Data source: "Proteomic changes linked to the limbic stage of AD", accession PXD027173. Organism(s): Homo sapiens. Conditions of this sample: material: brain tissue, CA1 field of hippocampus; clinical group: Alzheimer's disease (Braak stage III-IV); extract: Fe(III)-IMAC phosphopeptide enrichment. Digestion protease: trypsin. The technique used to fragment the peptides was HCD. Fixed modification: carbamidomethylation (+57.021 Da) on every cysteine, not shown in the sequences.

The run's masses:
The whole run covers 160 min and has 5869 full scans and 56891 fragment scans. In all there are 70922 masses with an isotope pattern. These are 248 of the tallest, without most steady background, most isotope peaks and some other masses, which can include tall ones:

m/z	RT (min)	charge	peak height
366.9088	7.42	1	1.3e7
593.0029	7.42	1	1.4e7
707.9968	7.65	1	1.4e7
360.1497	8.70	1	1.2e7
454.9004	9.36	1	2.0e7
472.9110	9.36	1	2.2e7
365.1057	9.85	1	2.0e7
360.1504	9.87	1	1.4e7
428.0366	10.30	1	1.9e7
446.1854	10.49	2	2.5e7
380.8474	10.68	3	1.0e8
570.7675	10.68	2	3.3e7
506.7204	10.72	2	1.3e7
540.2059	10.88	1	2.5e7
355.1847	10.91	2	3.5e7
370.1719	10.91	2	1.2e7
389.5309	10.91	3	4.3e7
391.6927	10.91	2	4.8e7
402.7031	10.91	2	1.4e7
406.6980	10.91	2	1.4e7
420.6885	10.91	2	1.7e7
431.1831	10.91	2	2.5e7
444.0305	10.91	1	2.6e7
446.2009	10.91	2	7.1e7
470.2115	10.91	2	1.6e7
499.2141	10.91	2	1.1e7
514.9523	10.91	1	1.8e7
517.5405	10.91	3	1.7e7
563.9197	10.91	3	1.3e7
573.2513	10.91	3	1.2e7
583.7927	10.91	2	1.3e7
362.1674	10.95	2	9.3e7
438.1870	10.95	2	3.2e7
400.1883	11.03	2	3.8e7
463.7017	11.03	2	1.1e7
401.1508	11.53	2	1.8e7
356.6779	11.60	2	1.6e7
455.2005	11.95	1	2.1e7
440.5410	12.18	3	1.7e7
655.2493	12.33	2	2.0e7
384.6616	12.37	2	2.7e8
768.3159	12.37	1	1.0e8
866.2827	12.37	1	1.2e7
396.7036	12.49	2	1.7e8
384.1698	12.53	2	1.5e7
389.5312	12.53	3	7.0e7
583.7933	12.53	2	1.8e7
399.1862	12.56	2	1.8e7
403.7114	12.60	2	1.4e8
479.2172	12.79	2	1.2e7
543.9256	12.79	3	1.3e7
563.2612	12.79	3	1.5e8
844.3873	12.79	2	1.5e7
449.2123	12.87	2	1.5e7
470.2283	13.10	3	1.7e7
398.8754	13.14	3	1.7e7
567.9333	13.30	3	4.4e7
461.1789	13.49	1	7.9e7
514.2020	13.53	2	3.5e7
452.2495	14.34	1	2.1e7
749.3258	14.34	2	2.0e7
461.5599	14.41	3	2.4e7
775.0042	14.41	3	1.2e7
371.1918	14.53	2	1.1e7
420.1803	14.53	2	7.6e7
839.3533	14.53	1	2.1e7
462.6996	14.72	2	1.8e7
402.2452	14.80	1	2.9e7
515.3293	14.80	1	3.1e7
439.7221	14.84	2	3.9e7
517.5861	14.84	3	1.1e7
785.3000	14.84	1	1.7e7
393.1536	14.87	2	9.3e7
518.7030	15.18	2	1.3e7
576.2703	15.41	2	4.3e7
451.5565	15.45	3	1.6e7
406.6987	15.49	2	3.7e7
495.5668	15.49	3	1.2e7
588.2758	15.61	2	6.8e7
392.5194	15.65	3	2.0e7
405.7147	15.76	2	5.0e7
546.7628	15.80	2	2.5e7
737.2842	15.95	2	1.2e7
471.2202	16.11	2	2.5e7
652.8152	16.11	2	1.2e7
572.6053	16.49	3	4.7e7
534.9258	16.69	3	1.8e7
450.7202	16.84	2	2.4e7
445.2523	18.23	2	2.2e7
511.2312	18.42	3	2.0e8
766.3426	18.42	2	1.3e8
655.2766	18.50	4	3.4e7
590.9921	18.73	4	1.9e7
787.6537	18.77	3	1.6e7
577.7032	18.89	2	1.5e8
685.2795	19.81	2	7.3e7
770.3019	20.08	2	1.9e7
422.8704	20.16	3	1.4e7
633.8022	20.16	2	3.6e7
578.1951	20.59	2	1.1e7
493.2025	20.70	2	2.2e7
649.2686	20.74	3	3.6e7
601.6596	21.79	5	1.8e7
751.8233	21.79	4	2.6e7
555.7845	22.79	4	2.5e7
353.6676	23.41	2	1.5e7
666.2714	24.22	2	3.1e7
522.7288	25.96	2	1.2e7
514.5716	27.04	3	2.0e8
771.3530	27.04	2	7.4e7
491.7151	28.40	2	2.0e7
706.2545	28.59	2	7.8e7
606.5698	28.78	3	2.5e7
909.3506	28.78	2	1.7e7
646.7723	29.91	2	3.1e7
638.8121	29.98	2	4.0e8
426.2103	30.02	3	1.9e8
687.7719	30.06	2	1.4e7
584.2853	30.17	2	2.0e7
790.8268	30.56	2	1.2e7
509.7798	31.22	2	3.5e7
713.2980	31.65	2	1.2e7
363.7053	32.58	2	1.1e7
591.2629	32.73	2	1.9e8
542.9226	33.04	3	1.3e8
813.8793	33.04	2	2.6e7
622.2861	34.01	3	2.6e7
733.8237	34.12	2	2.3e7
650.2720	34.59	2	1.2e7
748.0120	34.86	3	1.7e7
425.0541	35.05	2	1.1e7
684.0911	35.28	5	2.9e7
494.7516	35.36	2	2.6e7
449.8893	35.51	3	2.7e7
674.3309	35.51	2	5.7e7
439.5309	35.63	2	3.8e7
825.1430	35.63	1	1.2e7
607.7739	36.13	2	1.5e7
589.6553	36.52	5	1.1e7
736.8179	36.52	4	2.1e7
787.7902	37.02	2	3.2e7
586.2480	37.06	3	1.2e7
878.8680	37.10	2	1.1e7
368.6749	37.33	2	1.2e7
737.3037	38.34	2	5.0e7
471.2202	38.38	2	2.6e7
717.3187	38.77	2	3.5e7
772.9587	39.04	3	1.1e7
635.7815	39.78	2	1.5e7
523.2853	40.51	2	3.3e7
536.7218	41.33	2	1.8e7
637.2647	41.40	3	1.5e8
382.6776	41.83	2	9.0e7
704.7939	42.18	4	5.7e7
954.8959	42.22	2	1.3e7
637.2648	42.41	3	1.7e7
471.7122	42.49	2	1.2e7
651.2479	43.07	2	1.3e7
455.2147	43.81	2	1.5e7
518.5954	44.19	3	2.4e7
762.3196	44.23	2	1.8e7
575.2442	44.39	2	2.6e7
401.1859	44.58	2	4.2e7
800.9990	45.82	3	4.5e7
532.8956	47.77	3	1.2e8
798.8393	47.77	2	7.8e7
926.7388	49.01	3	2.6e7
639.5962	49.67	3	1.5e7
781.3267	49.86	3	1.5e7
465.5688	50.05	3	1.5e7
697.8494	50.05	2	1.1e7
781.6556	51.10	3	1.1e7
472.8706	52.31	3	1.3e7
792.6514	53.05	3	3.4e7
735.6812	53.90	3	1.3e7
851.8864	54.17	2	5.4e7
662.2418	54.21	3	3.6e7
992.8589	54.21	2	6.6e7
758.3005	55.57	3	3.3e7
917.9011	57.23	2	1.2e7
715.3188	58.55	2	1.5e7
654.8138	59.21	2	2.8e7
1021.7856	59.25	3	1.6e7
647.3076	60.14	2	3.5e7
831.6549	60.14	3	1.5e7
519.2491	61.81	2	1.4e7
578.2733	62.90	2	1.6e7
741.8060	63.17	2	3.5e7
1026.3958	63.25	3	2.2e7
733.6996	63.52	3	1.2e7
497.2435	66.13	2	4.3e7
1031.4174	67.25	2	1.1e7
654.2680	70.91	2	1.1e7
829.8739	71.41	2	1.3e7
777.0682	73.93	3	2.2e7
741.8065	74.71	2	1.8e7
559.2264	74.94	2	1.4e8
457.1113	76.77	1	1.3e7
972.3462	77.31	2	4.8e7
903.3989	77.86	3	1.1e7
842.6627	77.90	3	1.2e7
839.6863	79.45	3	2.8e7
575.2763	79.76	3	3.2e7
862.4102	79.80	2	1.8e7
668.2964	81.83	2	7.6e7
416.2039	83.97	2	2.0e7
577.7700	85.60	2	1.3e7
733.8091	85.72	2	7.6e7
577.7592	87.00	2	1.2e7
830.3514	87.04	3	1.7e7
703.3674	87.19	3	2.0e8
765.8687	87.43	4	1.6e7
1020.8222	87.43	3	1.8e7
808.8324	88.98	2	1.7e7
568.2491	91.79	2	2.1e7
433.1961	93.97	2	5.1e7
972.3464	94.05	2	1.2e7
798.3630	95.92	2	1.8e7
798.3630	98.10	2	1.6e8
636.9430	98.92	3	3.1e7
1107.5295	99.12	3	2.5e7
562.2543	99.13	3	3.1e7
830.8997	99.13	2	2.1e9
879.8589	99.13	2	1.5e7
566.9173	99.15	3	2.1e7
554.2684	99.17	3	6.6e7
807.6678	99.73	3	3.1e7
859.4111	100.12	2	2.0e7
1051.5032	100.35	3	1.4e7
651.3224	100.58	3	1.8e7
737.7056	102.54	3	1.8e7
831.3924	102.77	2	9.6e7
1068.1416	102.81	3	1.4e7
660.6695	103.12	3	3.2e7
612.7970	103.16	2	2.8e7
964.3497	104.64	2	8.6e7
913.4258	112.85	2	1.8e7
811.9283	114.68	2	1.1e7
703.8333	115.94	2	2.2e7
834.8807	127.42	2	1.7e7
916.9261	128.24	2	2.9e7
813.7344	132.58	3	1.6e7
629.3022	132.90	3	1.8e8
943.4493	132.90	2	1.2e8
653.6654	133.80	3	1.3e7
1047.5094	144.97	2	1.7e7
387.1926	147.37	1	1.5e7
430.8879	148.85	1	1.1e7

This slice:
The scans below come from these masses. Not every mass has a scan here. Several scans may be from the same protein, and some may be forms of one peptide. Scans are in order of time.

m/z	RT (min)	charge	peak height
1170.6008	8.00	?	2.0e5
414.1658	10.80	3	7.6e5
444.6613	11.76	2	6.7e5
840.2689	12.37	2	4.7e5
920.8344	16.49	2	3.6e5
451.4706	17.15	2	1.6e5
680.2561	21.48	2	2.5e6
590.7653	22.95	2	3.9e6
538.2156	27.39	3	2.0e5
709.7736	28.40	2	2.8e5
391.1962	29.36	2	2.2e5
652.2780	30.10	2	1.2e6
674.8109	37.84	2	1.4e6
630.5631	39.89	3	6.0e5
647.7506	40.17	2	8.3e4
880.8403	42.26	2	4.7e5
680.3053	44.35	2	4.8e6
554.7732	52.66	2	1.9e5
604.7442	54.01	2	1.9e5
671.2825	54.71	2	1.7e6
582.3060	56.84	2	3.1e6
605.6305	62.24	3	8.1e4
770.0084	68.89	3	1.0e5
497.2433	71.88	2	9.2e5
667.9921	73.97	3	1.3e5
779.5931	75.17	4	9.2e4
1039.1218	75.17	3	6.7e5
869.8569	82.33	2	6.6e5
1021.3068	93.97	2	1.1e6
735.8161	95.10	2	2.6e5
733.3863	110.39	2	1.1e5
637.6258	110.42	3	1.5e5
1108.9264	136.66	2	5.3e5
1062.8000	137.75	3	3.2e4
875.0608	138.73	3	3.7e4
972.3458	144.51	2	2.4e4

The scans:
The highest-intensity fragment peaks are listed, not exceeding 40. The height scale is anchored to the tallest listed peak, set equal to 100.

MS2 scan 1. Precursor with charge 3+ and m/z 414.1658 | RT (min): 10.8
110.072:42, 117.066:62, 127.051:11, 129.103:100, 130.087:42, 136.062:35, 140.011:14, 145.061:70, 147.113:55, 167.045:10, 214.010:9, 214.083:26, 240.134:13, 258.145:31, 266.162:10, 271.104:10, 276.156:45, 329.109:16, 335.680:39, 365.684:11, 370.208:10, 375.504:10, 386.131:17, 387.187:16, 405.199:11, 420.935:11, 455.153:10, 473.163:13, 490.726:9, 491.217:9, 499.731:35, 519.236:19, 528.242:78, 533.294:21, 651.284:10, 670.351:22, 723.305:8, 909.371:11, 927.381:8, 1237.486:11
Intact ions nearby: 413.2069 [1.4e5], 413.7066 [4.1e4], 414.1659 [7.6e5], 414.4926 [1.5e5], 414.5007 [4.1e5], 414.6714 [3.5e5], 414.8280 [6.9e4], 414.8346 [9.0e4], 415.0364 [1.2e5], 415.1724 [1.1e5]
Fragment annotation: 147.113 -> y1+; 276.156 -> y2+; 405.199 -> y3+; 533.294 -> y4+; 670.351 -> y5+; 335.680 -> y5++; 145.061 -> b2+; 129.103 -> y1-H2O+; 130.087 -> y1-NH3+; 258.145 -> y2-H2O+; 387.187 -> y3-H2O+; 499.731 -> y9-H3PO4++; 528.242 -> y10-H3PO4++; 127.051 -> b2-H2O+; 214.083 -> b3-H3PO4+; 271.104 -> b4-H3PO4+; 473.163 -> b6-H3PO4+; 117.066 -> a2+; 266.162 -> internal HK; 110.072 -> immonium H
Best hit: SGS(ph)GSDHKEEK (0.80) / SGSGS(ph)DHKEEK (0.20)

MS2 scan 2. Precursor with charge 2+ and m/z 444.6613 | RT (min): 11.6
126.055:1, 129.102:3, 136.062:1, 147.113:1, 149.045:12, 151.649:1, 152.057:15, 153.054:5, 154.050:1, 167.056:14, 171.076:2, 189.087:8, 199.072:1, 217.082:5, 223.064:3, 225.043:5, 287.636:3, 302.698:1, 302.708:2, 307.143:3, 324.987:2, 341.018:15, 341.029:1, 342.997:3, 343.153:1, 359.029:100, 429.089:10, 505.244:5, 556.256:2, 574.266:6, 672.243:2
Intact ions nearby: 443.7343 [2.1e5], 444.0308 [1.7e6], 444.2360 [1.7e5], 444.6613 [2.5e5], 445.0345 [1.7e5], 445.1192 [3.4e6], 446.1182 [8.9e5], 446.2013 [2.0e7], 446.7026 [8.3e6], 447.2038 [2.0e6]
Fragment annotation: 147.113 -> y1+; 307.143 -> y2+; 505.244 -> y4+; 672.243 -> y5+; 217.082 -> b2+; 129.102 -> y1-H2O+; 574.266 -> y5-H3PO4+; 287.636 -> y5-H3PO4++; 199.072 -> b2-H2O+; 189.087 -> a2+
Best hit: SES(ph)PTCK (0.90)

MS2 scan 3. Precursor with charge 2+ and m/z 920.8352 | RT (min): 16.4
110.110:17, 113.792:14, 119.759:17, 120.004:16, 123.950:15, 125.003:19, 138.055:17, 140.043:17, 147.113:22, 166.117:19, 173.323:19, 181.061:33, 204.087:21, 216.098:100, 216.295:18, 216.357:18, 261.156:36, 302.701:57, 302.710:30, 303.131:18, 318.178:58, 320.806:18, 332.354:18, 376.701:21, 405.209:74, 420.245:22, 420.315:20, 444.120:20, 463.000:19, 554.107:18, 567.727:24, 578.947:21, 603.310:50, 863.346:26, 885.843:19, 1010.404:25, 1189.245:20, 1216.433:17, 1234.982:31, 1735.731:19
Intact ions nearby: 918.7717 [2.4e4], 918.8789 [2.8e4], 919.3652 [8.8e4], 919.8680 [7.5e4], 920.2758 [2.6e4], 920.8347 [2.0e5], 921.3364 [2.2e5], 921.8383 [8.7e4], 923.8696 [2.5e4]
Fragment annotation: 147.113 -> y1+; 261.156 -> y3+; 318.178 -> y4+; 405.209 -> y5+; 603.310 -> y7+; 216.098 -> b2+; 303.131 -> b3+
Best hit: SQSS(ph)DTEQQS(ph)PTSGGGK (0.50) / SQSSDT(ph)EQQS(ph)PTSGGGK (0.30)

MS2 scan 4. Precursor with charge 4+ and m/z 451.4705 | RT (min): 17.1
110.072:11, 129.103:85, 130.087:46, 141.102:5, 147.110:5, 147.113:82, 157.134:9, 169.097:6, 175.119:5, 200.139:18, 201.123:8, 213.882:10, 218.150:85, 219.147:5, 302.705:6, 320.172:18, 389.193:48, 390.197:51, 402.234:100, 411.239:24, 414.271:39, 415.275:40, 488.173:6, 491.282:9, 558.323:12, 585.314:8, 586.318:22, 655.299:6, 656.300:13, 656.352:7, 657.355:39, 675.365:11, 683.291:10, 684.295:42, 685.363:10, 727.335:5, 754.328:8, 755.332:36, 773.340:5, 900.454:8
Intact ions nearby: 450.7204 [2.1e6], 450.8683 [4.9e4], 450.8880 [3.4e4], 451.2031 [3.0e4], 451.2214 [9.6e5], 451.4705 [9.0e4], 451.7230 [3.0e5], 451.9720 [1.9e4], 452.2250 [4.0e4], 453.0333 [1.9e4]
Fragment annotation: 147.113 -> y1+; 491.282 -> y5+; 685.363 -> y7+; 900.454 -> y9+; 656.300 -> b12++; 129.103 -> y1-H2O+; 130.087 -> y1-NH3+; 110.072 -> immonium H
Best hit: KTHSS(ph)PALSQGHVTGSK isolated at M+1 (0.25) / KTHS(ph)SPALSQGHVTGSK isolated at M+1 (0.05)

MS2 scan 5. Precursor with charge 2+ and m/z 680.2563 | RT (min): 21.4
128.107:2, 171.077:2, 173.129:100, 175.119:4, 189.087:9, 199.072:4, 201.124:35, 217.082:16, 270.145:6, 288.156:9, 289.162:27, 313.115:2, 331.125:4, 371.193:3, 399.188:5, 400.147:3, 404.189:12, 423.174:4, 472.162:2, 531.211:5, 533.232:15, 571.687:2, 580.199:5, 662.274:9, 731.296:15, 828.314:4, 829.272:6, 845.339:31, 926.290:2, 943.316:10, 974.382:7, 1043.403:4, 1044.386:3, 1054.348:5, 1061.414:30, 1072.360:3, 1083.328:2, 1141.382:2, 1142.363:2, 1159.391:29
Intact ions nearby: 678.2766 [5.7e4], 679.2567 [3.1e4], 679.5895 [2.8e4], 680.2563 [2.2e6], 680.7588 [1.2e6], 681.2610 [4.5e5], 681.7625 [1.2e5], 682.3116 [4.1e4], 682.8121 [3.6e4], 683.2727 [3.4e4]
Fragment annotation: 175.119 -> y1+; 289.162 -> y2+; 404.189 -> y3+; 533.232 -> y4+; 662.274 -> y5+; 829.272 -> y6+; 943.316 -> y7+; 472.162 -> y7++; 1072.360 -> y8+; 1159.391 -> y9+; 580.199 -> y9++; 201.124 -> b2+; 288.156 -> b3+; 731.296 -> y6-H3PO4+; 845.339 -> y7-H3PO4+; 926.290 -> y7-NH3+; 423.174 -> y7-H3PO4++; 974.382 -> y8-H3PO4+; 1054.348 -> y8-H2O+; 1061.414 -> y9-H3PO4+; 1141.382 -> y9-H2O+; 1142.363 -> y9-NH3+; 531.211 -> y9-H3PO4++; 571.687 -> y9-NH3++; 270.145 -> b3-H2O+; 399.188 -> b4-H2O+; 173.129 -> a2+; 189.087 -> internal SE-CO; 199.072 -> internal SE-H2O; 217.082 -> internal SE; 313.115 -> internal SEN-H2O; 331.125 -> internal SEN
Best hit: SLSENS(ph)EEDNR (0.99)

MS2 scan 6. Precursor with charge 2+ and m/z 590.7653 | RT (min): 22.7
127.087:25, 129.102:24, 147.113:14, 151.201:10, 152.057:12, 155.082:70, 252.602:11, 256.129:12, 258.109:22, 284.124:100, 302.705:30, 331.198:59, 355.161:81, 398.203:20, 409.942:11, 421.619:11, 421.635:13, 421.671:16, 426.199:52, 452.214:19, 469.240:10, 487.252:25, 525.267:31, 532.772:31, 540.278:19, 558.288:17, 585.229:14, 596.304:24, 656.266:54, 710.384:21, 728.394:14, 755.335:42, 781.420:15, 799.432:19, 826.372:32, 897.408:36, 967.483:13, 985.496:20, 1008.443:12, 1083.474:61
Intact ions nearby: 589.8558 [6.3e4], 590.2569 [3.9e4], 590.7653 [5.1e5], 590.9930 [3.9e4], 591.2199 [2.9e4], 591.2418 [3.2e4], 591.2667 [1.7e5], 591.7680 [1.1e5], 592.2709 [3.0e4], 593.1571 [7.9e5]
Fragment annotation: 147.113 -> y1+; 331.198 -> y3+; 585.229 -> y5+; 656.266 -> y6+; 755.335 -> y7+; 826.372 -> y8+; 897.408 -> y9+; 1083.474 -> y11+; 155.082 -> b2+; 284.124 -> b3+; 355.161 -> b4+; 426.199 -> b5+; 525.267 -> b6+; 596.304 -> b7+; 129.102 -> y1-H2O+; 487.252 -> y5-H3PO4+; 558.288 -> y6-H3PO4+; 728.394 -> y8-H3PO4+; 799.432 -> y9-H3PO4+; 1008.443 -> y10-H2O+; 985.496 -> y11-H3PO4+; 127.087 -> a2+; 256.129 -> a3+; 398.203 -> a5+; 258.109 -> internal GEA
Best hit: PGEAAVASS(ph)PSK (0.90) / PGEAAVAS(ph)SPSK (0.05)

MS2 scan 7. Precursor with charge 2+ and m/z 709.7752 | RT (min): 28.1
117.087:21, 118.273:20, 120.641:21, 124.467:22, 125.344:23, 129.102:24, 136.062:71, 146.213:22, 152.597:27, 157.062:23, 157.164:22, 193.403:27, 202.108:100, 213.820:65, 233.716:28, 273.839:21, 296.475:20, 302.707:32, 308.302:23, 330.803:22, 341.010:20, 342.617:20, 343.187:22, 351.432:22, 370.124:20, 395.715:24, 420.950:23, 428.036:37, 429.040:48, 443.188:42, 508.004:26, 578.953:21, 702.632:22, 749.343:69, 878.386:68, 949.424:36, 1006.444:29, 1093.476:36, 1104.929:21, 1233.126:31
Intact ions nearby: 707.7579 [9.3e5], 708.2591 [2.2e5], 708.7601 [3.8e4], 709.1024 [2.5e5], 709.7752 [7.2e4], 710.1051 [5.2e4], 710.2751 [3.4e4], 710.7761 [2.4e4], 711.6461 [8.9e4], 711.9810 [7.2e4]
Fragment annotation: 749.343 -> y7+; 878.386 -> y8+; 949.424 -> y9+; 1006.444 -> y10+; 1093.476 -> y11+; 443.188 -> b6-H3PO4+
Best hit: S(ph)ASSGAEGDVSSER (0.80) / SAS(ph)SGAEGDVSSER (0.10)

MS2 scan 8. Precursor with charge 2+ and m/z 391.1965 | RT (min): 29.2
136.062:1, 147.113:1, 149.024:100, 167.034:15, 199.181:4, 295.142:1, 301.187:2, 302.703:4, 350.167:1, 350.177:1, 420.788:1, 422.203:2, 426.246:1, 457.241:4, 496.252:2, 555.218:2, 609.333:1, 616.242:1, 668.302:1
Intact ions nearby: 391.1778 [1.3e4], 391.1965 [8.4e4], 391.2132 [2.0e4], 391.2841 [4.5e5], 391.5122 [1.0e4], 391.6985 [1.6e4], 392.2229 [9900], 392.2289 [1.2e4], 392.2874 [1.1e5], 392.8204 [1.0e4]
Fragment annotation: 147.113 -> y1+; 301.187 -> y3+; 555.218 -> y5+; 668.302 -> y6+; 457.241 -> y5-H3PO4+; 199.181 -> a2+
Best hit: LLSS(ph)PGK (0.55) / LLS(ph)SPGK (0.35)

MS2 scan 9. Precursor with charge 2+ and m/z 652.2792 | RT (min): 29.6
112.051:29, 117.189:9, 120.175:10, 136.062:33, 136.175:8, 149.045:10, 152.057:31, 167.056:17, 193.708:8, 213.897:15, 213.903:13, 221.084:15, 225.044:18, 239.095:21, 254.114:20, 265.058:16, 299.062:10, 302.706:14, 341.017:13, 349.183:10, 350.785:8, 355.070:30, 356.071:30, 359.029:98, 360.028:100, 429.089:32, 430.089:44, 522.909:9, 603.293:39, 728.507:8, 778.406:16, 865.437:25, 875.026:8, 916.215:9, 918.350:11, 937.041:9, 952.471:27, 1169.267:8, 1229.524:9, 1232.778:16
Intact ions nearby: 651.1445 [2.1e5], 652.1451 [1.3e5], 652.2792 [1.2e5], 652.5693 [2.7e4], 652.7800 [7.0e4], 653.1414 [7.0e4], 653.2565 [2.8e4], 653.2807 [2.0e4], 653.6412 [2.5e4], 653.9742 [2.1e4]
Fragment annotation: 349.183 -> y3+; 778.406 -> y8+; 865.437 -> y9+; 952.471 -> y10+; 265.058 -> b2+; 254.114 -> b3-H3PO4+; 603.293 -> p-H3PO4++
Best hit: S(ph)PSSSTGSIASSR (0.90)

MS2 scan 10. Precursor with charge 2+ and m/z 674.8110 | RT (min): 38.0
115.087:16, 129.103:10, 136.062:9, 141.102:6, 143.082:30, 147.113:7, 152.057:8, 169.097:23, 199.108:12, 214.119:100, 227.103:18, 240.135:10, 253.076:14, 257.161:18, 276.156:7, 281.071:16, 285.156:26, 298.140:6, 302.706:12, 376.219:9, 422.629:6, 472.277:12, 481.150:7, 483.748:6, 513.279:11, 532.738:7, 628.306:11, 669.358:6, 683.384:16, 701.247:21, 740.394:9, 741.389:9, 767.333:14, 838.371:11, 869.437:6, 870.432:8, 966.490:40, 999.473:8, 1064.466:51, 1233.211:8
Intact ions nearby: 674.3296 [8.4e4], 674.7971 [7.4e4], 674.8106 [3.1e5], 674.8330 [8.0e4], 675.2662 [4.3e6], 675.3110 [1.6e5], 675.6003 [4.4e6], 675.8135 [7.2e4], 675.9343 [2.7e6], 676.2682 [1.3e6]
Fragment annotation: 147.113 -> y1+; 276.156 -> y2+; 472.277 -> y4+; 767.333 -> y7+; 838.371 -> y8+; 1064.466 -> y10+; 532.738 -> y10++; 143.082 -> b2+; 214.119 -> b3+; 285.156 -> b4+; 129.103 -> y1-H2O+; 669.358 -> y7-H3PO4+; 740.394 -> y8-H3PO4+; 869.437 -> y9-H3PO4+; 966.490 -> y10-H3PO4+; 483.748 -> y10-H3PO4++; 115.087 -> a2+; 257.161 -> a4+; 141.102 -> internal AP-CO; 169.097 -> internal AP; 199.108 -> internal PE-CO; 227.103 -> internal PE; 240.135 -> internal AAP; 298.140 -> internal APE
Best hit: AAAAPEAGAS(ph)PVEK (0.99)

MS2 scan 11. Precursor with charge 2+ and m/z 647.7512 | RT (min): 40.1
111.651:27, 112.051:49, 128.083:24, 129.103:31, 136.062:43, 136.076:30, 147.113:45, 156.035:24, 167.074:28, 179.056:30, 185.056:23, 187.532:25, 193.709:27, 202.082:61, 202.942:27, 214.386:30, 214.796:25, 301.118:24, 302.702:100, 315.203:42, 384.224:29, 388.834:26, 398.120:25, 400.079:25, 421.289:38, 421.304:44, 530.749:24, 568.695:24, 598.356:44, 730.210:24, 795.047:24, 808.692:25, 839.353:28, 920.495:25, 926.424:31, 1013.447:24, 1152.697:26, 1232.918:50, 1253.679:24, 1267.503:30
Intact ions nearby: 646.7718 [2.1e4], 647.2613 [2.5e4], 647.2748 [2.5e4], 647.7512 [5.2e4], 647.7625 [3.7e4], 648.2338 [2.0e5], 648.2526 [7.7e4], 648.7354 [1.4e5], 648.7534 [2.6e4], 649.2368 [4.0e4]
Fragment annotation: 147.113 -> y1+; 315.203 -> y3+; 926.424 -> y8+; 202.082 -> b2+; 129.103 -> y1-H2O+; 384.224 -> y4-H3PO4+; 598.356 -> y6-H3PO4+; 185.056 -> b2-NH3+
Best hit: SNS(ph)TETLS(ph)PAK (0.90)

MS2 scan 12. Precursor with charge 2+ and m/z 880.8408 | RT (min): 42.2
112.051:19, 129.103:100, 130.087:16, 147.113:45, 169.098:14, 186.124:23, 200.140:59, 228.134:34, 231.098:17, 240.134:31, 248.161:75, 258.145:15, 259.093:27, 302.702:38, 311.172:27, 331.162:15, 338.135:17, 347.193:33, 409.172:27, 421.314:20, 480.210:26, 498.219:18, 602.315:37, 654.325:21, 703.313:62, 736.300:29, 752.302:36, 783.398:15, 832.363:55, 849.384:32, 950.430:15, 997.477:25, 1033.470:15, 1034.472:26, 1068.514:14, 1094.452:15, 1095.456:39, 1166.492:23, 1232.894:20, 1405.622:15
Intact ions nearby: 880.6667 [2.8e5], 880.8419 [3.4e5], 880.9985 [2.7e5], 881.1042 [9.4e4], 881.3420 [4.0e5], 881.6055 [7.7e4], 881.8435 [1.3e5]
Fragment annotation: 147.113 -> y1+; 347.193 -> y3+; 602.315 -> y6+; 259.093 -> b2+; 498.219 -> b5+; 129.103 -> y1-H2O+; 130.087 -> y1-NH3+; 258.145 -> y2-H2O+; 1094.452 -> y12-H3PO4+; 338.135 -> b3-H2O+; 409.172 -> b4-H2O+; 480.210 -> b5-H2O+; 231.098 -> a2+; 240.134 -> internal PAA; 311.172 -> internal PAAA
Best hit: EEPAAAGS(ph)GAAS(ph)PSAAEK (0.90)

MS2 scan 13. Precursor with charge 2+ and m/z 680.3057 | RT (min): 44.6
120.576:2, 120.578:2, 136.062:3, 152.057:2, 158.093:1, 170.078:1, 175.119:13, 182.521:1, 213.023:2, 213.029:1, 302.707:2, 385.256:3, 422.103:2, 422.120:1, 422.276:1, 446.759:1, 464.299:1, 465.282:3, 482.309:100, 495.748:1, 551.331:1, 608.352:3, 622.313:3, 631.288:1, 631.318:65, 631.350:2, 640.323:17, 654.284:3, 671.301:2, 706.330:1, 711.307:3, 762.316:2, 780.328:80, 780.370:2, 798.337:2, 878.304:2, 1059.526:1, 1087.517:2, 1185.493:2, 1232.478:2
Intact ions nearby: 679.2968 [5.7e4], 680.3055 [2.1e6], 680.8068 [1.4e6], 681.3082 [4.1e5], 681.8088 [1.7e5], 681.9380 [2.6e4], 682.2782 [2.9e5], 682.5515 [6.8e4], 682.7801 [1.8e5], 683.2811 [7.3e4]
Fragment annotation: 175.119 -> y1+; 385.256 -> y3+; 482.309 -> y4+; 706.330 -> y6+; 495.748 -> y8++; 654.284 -> b5+; 711.307 -> b6+; 878.304 -> b7+; 1185.493 -> b10+; 158.093 -> y1-NH3+; 464.299 -> y4-H2O+; 465.282 -> y4-NH3+; 551.331 -> y5-H3PO4+; 608.352 -> y6-H3PO4+; 446.759 -> y8-H3PO4++; 780.328 -> b7-H3PO4+; 1087.517 -> b10-H3PO4+; 631.318 -> p-H3PO4++; 671.301 -> p-H2O++
Best hit: (pyro)-QEEQRGS(ph)PPLR (0.99)

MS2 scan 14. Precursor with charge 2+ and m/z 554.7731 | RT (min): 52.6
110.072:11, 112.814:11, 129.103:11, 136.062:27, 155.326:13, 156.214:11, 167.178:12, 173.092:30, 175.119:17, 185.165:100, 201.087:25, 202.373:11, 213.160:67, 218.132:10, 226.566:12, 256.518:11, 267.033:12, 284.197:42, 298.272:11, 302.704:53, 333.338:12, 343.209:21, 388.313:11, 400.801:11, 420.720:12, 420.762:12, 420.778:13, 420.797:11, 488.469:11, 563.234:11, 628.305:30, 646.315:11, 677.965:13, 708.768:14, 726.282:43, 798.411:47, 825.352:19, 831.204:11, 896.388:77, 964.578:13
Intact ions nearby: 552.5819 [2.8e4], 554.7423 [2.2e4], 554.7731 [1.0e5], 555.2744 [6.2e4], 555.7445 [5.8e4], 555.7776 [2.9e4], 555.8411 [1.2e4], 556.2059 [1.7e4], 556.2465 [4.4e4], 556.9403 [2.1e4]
Fragment annotation: 175.119 -> y1+; 343.209 -> y3+; 726.282 -> y6+; 825.352 -> y7+; 896.388 -> y8+; 213.160 -> b2+; 284.197 -> b3+; 628.305 -> y6-H3PO4+; 798.411 -> y8-H3PO4+; 185.165 -> a2+
Best hit: VLAVTDS(ph)PAR (0.85) / VLAVT(ph)DSPAR (0.10)

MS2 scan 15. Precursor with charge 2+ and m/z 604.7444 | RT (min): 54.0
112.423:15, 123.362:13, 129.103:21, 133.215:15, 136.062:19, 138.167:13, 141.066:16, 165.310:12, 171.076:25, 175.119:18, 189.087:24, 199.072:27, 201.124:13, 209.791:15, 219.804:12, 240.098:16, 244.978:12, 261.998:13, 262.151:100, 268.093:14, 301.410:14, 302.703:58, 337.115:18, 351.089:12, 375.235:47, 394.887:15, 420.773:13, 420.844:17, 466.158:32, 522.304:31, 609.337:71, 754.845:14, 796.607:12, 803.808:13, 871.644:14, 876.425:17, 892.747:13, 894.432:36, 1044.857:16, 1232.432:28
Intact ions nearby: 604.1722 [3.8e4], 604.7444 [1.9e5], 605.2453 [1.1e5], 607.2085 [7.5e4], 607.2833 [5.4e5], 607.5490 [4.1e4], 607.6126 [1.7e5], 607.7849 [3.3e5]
Fragment annotation: 175.119 -> y1+; 262.151 -> y2+; 375.235 -> y3+; 522.304 -> y4+; 609.337 -> y5+; 894.432 -> y8-H3PO4+; 199.072 -> b2-H2O+; 189.087 -> a2+
Best hit: ESSS(ph)ESFISR (0.65) / ESS(ph)SESFISR (0.25) / ES(ph)SSESFISR (0.05)

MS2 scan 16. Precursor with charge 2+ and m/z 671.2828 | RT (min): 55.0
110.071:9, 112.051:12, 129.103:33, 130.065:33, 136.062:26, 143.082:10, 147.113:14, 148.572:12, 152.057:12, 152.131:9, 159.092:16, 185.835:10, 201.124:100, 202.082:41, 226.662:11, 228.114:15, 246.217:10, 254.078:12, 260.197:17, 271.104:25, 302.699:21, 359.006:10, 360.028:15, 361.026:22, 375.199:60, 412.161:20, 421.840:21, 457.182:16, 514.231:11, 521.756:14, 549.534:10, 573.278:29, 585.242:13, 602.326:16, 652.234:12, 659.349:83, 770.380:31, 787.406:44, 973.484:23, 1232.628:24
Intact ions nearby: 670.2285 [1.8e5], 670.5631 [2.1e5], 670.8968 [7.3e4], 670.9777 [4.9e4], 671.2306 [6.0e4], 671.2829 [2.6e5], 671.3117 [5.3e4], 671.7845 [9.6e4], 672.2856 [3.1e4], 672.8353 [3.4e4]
Fragment annotation: 147.113 -> y1+; 375.199 -> y4+; 602.326 -> y6+; 659.349 -> y7+; 787.406 -> y8+; 973.484 -> y9+; 202.082 -> b2+; 129.103 -> y1-H2O+; 770.380 -> y8-NH3+; 521.756 -> y10-H3PO4++; 271.104 -> b3-H3PO4+; 457.182 -> b4-H3PO4+; 585.242 -> b5-H3PO4+; 159.092 -> immonium W
Best hit: SNS(ph)WQGNLGGNK (0.98)

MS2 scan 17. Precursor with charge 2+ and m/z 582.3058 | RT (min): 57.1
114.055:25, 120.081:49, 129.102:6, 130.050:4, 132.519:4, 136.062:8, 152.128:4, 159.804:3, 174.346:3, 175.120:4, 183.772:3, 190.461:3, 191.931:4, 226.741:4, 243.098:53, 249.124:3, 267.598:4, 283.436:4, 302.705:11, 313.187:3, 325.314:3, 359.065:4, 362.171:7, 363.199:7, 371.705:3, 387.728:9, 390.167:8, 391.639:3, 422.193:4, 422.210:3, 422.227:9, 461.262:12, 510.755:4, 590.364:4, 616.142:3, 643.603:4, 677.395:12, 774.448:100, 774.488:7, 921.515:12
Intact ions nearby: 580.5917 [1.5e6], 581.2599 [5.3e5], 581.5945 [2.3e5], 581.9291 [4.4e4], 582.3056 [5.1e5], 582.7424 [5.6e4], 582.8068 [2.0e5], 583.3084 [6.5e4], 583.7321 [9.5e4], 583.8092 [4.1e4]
Fragment annotation: 175.120 -> y1+; 363.199 -> y3+; 590.364 -> y5+; 677.395 -> y6+; 774.448 -> y7+; 387.728 -> y7++; 921.515 -> y8+; 461.262 -> y8++; 114.055 -> b1+; 243.098 -> b2+; 390.167 -> b3+; 362.171 -> a3+; 313.187 -> internal PSK; 120.081 -> immonium F
Best hit: (ac)-AEFPSKVSTR (0.99)

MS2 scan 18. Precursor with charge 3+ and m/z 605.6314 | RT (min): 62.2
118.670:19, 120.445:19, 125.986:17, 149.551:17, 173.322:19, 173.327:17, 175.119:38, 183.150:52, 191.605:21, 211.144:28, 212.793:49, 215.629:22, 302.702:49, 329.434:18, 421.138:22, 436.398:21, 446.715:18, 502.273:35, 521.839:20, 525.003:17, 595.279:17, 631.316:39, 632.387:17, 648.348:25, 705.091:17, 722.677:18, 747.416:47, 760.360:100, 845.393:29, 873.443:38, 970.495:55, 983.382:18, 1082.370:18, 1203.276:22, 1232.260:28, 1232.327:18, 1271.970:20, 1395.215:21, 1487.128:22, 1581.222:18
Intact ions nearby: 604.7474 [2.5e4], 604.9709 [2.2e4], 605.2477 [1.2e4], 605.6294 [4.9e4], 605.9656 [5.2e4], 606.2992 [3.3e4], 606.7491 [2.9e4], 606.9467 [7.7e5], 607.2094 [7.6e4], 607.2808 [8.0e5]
Fragment annotation: 175.119 -> y1+; 502.273 -> y4+; 631.316 -> y5+; 760.360 -> y6+; 873.443 -> y7+; 970.495 -> y8+; 845.393 -> b7+; 648.348 -> b6-H3PO4+; 747.416 -> b7-H3PO4+
Best hit: AKS(ph)HLEVPLEENVNR (0.99)

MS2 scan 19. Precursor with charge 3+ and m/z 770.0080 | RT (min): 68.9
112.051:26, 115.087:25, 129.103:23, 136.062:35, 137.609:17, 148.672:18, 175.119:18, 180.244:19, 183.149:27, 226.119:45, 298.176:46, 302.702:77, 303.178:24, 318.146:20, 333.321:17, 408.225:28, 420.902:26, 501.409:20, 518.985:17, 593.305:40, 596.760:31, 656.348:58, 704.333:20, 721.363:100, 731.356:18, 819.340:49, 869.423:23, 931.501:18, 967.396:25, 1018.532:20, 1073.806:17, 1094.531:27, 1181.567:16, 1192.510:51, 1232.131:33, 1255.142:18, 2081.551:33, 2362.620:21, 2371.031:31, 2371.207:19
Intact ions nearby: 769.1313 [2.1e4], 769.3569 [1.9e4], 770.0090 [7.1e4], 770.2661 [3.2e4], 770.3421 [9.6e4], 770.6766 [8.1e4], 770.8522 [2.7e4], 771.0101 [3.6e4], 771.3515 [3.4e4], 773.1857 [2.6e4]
Fragment annotation: 175.119 -> y1+; 303.178 -> y2+; 656.348 -> y5+; 967.396 -> y8+; 1192.510 -> y10+; 596.760 -> y10++; 819.340 -> b7+; 869.423 -> y8-H3PO4+; 1094.531 -> y10-H3PO4+; 1181.567 -> y11-H3PO4+; 408.225 -> b4-H3PO4+; 593.305 -> b6-H3PO4+; 721.363 -> b7-H3PO4+; 931.501 -> b9-H3PO4+; 1018.532 -> b10-H3PO4+; 226.119 -> internal PQ; 298.176 -> internal PLS
Best hit: LS(ph)PQGQQPLSPQSGS(ph)PQQQR (0.80) / LS(ph)PQGQQPLSPQS(ph)GSPQQQR (0.10)

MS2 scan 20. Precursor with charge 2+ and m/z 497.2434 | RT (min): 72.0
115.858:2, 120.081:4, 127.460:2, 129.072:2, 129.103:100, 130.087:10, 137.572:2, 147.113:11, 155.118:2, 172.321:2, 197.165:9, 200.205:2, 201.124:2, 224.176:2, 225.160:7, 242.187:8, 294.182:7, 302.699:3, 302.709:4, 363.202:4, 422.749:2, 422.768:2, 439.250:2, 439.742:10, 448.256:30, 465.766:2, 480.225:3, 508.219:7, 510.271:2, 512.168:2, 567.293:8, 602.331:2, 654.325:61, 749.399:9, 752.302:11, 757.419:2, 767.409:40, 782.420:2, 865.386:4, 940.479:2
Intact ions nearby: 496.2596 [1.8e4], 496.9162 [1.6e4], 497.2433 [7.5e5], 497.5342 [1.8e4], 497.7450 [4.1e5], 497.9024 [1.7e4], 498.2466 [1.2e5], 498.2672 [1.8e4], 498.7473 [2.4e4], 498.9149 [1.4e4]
Fragment annotation: 147.113 -> y1+; 294.182 -> y2+; 752.302 -> y6+; 865.386 -> y7+; 242.187 -> b2+; 129.103 -> y1-H2O+; 130.087 -> y1-NH3+; 363.202 -> y3-H3PO4+; 510.271 -> y4-H3PO4+; 567.293 -> y5-H3PO4+; 654.325 -> y6-H3PO4+; 767.409 -> y7-H3PO4+; 224.176 -> b2-H2O+; 225.160 -> b2-NH3+; 602.331 -> b6-H3PO4+; 749.399 -> b7-H3PO4+; 448.256 -> p-H3PO4++; 201.124 -> internal LS; 120.081 -> immonium F
Best hit: KLSGFS(ph)FK (0.98)

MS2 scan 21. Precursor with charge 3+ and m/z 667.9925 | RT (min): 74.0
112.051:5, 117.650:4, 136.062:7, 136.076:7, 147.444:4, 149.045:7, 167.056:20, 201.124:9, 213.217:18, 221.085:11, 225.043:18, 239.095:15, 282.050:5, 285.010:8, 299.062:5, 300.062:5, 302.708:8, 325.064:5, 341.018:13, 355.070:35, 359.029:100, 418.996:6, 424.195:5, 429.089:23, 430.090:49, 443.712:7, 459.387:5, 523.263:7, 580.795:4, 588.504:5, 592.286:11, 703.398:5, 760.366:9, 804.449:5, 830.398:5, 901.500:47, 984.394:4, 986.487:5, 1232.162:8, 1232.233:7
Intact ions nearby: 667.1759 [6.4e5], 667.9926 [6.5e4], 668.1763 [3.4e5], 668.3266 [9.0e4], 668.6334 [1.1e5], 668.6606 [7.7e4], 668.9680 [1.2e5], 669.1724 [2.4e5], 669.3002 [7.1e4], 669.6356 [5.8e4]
Fragment annotation: 703.398 -> y6+; 804.449 -> y7+; 901.500 -> y8+; 424.195 -> b4+; 523.263 -> b5+; 592.286 -> b6-H3PO4+; 984.394 -> b9-H2O+
Best hit: HGQTVS(ph)PQSVPTTNLEVK (0.85)

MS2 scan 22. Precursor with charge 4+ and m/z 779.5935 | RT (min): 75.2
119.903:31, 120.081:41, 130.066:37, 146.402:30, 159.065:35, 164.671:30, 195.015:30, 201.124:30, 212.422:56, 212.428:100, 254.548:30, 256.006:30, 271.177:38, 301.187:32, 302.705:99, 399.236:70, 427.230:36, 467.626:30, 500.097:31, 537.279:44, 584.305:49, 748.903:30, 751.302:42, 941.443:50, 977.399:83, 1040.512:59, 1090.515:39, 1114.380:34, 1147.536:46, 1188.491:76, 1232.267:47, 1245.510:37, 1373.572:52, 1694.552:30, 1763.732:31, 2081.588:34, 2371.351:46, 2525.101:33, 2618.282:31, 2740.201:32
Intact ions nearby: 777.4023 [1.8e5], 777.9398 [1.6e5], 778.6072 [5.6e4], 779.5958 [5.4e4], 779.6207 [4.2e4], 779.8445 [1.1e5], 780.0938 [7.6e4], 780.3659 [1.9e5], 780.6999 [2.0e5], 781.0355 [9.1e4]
Fragment annotation: 301.187 -> y3+; 584.305 -> y6+; 751.302 -> y7+; 977.399 -> y9+; 1188.491 -> y12+; 1245.510 -> y13+; 1373.572 -> y15+; 427.230 -> b6+; 941.443 -> b14+; 1040.512 -> b15+; 1090.515 -> y12-H3PO4+; 1147.536 -> y13-H3PO4+; 537.279 -> b8-H2O+; 399.236 -> a6+
Best hit: GLGAGAGAGGSAGGVGATGGAGCAGAGPGGPES(ph)PDAGPK (0.90)

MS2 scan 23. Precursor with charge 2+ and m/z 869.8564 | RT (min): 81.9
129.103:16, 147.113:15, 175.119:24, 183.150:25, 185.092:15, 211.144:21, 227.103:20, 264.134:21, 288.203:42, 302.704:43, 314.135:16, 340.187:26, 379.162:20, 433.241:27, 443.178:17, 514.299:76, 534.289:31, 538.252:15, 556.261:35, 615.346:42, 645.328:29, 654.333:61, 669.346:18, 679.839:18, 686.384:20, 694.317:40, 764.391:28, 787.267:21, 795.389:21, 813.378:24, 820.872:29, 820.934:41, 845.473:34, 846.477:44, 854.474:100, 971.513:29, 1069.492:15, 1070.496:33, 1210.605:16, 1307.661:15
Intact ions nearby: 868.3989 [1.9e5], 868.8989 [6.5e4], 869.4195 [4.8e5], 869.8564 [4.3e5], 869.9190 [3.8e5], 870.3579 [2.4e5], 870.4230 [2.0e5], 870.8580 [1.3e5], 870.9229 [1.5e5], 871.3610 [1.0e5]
Fragment annotation: 175.119 -> y1+; 288.203 -> y2+; 514.299 -> y4+; 615.346 -> y5+; 686.384 -> y6+; 854.474 -> y8+; 1210.605 -> y12+; 1307.661 -> y13+; 654.333 -> y13++; 645.328 -> y13-H2O++; 787.267 -> b8-H3PO4+; 820.872 -> p-H3PO4++; 185.092 -> internal SP; 227.103 -> internal PE; 340.187 -> internal PEI
Best hit: S(ph)PS(ph)PPDGSPAATPEIR (0.80) / SPS(ph)PPDGS(ph)PAATPEIR (0.15)

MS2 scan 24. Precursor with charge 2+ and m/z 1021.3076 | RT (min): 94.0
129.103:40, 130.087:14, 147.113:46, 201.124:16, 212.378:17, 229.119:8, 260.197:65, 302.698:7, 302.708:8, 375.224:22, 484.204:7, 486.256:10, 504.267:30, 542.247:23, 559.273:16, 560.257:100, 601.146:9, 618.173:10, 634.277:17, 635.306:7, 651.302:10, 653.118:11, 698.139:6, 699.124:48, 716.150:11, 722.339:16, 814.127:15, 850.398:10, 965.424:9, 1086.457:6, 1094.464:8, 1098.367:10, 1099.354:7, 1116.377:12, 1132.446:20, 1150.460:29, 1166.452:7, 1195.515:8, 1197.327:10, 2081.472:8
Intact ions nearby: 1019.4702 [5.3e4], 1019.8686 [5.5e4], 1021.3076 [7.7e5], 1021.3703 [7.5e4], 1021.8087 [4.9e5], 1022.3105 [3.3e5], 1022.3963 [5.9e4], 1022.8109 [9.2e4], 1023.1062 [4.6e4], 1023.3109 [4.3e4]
Fragment annotation: none
Best hit: not identified

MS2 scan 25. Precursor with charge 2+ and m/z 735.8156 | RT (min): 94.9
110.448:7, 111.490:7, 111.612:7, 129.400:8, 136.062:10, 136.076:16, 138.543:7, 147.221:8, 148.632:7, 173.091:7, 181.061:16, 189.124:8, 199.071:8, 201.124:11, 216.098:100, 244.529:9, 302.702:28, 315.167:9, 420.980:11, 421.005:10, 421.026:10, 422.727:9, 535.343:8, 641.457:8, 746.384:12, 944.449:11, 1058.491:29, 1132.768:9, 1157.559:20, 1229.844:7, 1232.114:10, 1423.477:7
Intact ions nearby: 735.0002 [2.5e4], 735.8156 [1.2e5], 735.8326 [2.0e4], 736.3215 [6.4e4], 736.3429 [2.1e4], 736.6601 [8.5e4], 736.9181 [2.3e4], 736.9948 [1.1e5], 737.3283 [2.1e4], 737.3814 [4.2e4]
Fragment annotation: none
Best hit: unknown

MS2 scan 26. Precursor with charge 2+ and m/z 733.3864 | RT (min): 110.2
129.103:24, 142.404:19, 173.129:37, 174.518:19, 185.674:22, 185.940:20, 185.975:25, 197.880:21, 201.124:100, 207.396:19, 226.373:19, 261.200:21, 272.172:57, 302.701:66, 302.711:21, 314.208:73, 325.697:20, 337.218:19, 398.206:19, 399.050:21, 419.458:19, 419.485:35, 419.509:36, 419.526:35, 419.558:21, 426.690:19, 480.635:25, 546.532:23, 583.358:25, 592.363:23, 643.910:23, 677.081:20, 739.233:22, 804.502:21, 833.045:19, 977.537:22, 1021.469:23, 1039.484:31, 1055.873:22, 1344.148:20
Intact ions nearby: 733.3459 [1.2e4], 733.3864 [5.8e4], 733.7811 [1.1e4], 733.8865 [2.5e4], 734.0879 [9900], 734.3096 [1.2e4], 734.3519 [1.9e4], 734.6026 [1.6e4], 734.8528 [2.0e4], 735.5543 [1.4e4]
Fragment annotation: 272.172 -> y2+; 583.358 -> y5+; 1039.484 -> y9+; 201.124 -> b2+; 314.208 -> b3+; 1021.469 -> y9-H2O+; 173.129 -> a2+
Best hit: SLILT(ph)STSPTLPR (0.25) / SLILTSTS(ph)PTLPR (0.15) / SLILTS(ph)TSPTLPR (0.15) / SLILTST(ph)SPTLPR (0.05)

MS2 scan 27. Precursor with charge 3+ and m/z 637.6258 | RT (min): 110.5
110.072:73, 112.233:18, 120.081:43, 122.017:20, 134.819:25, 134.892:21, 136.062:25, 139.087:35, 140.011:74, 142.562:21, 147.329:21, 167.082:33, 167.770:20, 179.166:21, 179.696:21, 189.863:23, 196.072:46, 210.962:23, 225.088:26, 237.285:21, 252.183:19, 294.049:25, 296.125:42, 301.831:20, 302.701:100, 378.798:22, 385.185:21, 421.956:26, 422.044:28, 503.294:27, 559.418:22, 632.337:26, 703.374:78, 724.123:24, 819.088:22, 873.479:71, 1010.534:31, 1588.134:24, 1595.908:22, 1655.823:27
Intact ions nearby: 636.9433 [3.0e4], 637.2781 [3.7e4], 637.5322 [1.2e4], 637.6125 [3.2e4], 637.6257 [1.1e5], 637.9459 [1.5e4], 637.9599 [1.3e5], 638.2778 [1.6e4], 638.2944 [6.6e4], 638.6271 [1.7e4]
Fragment annotation: 503.294 -> y4+; 632.337 -> y5+; 703.374 -> y6+; 873.479 -> y8+; 1010.534 -> y9+; 294.049 -> b3-H2O+; 110.072 -> immonium H
Best hit: GSS(ph)PESYIHGIAESQLR (0.65) / GS(ph)SPESYIHGIAESQLR (0.15) / GSSPESY(ph)IHGIAESQLR (0.05) / GSSPES(ph)YIHGIAESQLR (0.05)

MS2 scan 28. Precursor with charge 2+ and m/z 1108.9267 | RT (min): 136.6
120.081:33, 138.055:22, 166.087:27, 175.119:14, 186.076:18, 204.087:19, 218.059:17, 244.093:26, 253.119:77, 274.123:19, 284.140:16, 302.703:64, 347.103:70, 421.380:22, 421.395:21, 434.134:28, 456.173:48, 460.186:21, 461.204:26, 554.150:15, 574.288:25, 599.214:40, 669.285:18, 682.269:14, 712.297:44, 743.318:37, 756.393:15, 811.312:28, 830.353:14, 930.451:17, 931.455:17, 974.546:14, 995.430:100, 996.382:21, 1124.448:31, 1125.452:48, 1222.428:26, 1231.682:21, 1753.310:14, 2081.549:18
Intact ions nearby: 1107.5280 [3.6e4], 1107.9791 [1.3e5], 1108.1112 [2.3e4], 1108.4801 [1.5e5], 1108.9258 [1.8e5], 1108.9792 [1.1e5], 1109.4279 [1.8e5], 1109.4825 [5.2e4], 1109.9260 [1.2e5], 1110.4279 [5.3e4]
Fragment annotation: 166.087 -> y1+; 253.119 -> y2+; 599.214 -> y5+; 712.297 -> y6+; 995.430 -> y8+; 244.093 -> b2+; 554.150 -> b4+; 1222.428 -> b10+; 456.173 -> b4-H3PO4+; 682.269 -> b6-H3PO4+; 811.312 -> b7-H3PO4+; 996.382 -> b9-H3PO4+; 1124.448 -> b10-H3PO4+; 218.059 -> internal CG; 274.123 -> internal LC; 284.140 -> internal PW; 347.103 -> internal CGE; 434.134 -> internal CGES; 460.186 -> internal LCGE; 669.285 -> internal PEEGQQ; 743.318 -> internal PWLCGE; 120.081 -> immonium F
Best hit: NEET(ph)PEEGQQPWLCGESF (0.99)

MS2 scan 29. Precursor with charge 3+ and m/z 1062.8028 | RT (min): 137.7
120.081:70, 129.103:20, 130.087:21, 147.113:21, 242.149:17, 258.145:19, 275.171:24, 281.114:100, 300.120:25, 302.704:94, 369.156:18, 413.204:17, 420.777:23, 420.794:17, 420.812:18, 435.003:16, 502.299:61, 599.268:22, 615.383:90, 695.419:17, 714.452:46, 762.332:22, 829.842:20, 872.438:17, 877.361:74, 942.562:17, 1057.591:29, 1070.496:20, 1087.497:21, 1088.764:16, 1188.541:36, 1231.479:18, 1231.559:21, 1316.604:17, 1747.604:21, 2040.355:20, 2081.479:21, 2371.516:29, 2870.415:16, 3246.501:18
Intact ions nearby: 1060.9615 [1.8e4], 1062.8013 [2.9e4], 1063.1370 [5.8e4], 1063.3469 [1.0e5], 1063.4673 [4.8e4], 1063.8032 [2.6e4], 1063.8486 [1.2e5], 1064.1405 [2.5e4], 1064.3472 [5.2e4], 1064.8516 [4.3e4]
Fragment annotation: 147.113 -> y1+; 275.171 -> y2+; 502.299 -> y4+; 615.383 -> y5+; 714.452 -> y6+; 942.562 -> y8+; 1057.591 -> y9+; 300.120 -> b3+; 413.204 -> b4+; 599.268 -> b6+; 762.332 -> b7+; 877.361 -> b8+; 1087.497 -> b10+; 1188.541 -> b11+; 1316.604 -> b12+; 129.103 -> y1-H2O+; 130.087 -> y1-NH3+; 258.145 -> y2-NH3+; 242.149 -> internal LQ
Best hit: SPDLGEYDPLTQADSDES(ph)EDDLVLNLQK (0.70) / SPDLGEYDPLTQADS(ph)DESEDDLVLNLQK (0.25)

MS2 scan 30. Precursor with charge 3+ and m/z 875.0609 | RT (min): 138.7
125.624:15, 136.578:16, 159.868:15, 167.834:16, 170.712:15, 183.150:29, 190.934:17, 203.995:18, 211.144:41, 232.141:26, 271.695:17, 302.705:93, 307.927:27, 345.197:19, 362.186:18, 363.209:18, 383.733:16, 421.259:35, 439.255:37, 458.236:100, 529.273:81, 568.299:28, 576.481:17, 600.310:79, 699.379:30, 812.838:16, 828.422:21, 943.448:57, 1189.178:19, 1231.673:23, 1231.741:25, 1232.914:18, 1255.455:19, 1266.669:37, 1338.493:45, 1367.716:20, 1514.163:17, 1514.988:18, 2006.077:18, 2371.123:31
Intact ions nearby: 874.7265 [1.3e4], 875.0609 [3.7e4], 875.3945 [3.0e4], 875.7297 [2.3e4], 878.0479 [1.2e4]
Fragment annotation: 232.141 -> y2+; 458.236 -> y4+; 529.273 -> y5+; 600.310 -> y6+; 699.379 -> y7+; 828.422 -> y8+; 943.448 -> y9+; 1266.669 -> y12+; 1367.716 -> y13+; 1255.455 -> b11+; 1338.493 -> b12-H2O+; 183.150 -> internal PL-CO; 211.144 -> internal PL; 439.255 -> internal PLLD; 568.299 -> internal PLLDE
Best hit: T(ph)GLCSPEDN(deam)SLTPLLDEVAAPEGR isolated at M+1 (0.80) / TGLCS(ph)PEDNSLTPLLDEVAAPEGR isolated at M+2 (0.05)

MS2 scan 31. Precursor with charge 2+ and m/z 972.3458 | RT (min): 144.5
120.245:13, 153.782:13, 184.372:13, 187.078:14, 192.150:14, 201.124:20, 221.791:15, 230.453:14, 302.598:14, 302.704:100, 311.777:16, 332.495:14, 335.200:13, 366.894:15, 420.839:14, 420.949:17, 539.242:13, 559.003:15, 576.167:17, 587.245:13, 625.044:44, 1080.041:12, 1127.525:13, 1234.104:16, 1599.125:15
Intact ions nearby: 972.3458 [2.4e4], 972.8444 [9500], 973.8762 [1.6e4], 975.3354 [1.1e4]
Fragment annotation: none
Best hit: none found

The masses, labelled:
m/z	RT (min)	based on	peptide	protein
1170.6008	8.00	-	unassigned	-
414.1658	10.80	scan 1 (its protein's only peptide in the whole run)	SGS(ph)GSDHKEEK (site uncertain)	IP6K1 (rests on one peptide)
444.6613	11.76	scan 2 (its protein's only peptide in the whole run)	SES(ph)PTCK	FXYD7 (rests on one peptide)
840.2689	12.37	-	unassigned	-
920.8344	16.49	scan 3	SQSS(ph)DTEQQS(ph)PTSGGGK (site uncertain)	EIF4B
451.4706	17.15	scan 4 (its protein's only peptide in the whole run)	KTHSS(ph)PALSQGHVTGSK isolated at M+1 (only a guess)	PSD2, if the peptide is right (rests on one peptide)
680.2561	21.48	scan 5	SLSENS(ph)EEDNR	PTPRZ1
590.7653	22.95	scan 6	PGEAAVASS(ph)PSK (site uncertain)	MARCKS
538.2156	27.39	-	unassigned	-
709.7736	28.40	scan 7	S(ph)ASSGAEGDVSSER (site uncertain)	DTD1
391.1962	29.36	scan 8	LLSS(ph)PGK (site uncertain)	SLC4A8 (or a close relative)
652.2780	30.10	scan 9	S(ph)PSSSTGSIASSR	ADAM22
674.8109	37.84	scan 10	AAAAPEAGAS(ph)PVEK	MARCKS
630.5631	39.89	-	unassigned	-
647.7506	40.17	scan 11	SNS(ph)TETLS(ph)PAK	ADAM22
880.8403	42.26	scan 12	EEPAAAGS(ph)GAAS(ph)PSAAEK	MARCKS
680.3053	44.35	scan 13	(pyro)-QEEQRGS(ph)PPLR	GDAP1
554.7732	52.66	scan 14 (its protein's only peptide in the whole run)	VLAVTDS(ph)PAR (site uncertain)	SLCO2B1 (rests on one peptide)
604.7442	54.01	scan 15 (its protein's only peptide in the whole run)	ESSS(ph)ESFISR (site uncertain)	ANKFY1 (rests on one peptide)
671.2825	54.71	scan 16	SNS(ph)WQGNLGGNK	ADAM22
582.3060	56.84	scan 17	(ac)-AEFPSKVSTR	PLLP
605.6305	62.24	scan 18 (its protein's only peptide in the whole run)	AKS(ph)HLEVPLEENVNR	CCDC124 (rests on one peptide)
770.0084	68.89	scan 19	LS(ph)PQGQQPLSPQSGS(ph)PQQQR (site uncertain)	SYN3
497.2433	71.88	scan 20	KLSGFS(ph)FK	MARCKS
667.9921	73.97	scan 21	HGQTVS(ph)PQSVPTTNLEVK	SLC4A8
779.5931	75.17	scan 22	GLGAGAGAGGSAGGVGATGGAGCAGAGPGGPES(ph)PDAGPK	GRM5
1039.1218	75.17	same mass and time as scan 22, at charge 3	GLGAGAGAGGSAGGVGATGGAGCAGAGPGGPES(ph)PDAGPK	GRM5
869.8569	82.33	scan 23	S(ph)PS(ph)PPDGSPAATPEIR (site uncertain)	BIN1
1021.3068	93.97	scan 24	unassigned	-
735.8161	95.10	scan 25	unassigned	-
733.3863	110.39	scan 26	SLILT(ph)STSPTLPR (only a guess)	MAST1, if the peptide is right
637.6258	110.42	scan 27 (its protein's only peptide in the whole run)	GSS(ph)PESYIHGIAESQLR (site uncertain)	DOCK11 (rests on one peptide)
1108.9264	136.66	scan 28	NEET(ph)PEEGQQPWLCGESF	GDAP1
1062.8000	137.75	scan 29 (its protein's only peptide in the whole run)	SPDLGEYDPLTQADSDES(ph)EDDLVLNLQK (site uncertain)	FAM234B (rests on one peptide)
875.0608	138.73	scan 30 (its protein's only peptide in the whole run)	T(ph)GLCSPEDN(deam)SLTPLLDEVAAPEGR isolated at M+1 (modification uncertain)	FAM171A2 (rests on one peptide)
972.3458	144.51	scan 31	unassigned	-

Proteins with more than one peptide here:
- Scans 6, 10, 12 and 20: 4 peptides of Myristoylated alanine-rich C-kinase substrate (MARCKS, P29966). These scans cover residues 19-30, 70-87, 92-105 and 165-172 of its 332 residues.
- Scans 8 and 21: 2 peptides of Electroneutral sodium bicarbonate exchanger 1 (SLC4A8, Q2Y0W8). These scans cover residues 254-271 and 1047-1053 of its 1093 residues. 1 of the peptides could also come from a close relative.
- Scans 9, 11 and 16: 3 peptides of Disintegrin and metalloproteinase domain-containing protein 22 (ADAM22, Q9P0K1). These scans cover residues 832-843 and 855-878 of its 906 residues.
- Scans 13 and 28: 2 peptides of Ganglioside-induced differentiation-associated protein 1 (GDAP1, Q8TB36). These scans cover residues 5-15 and 227-244 of its 358 residues.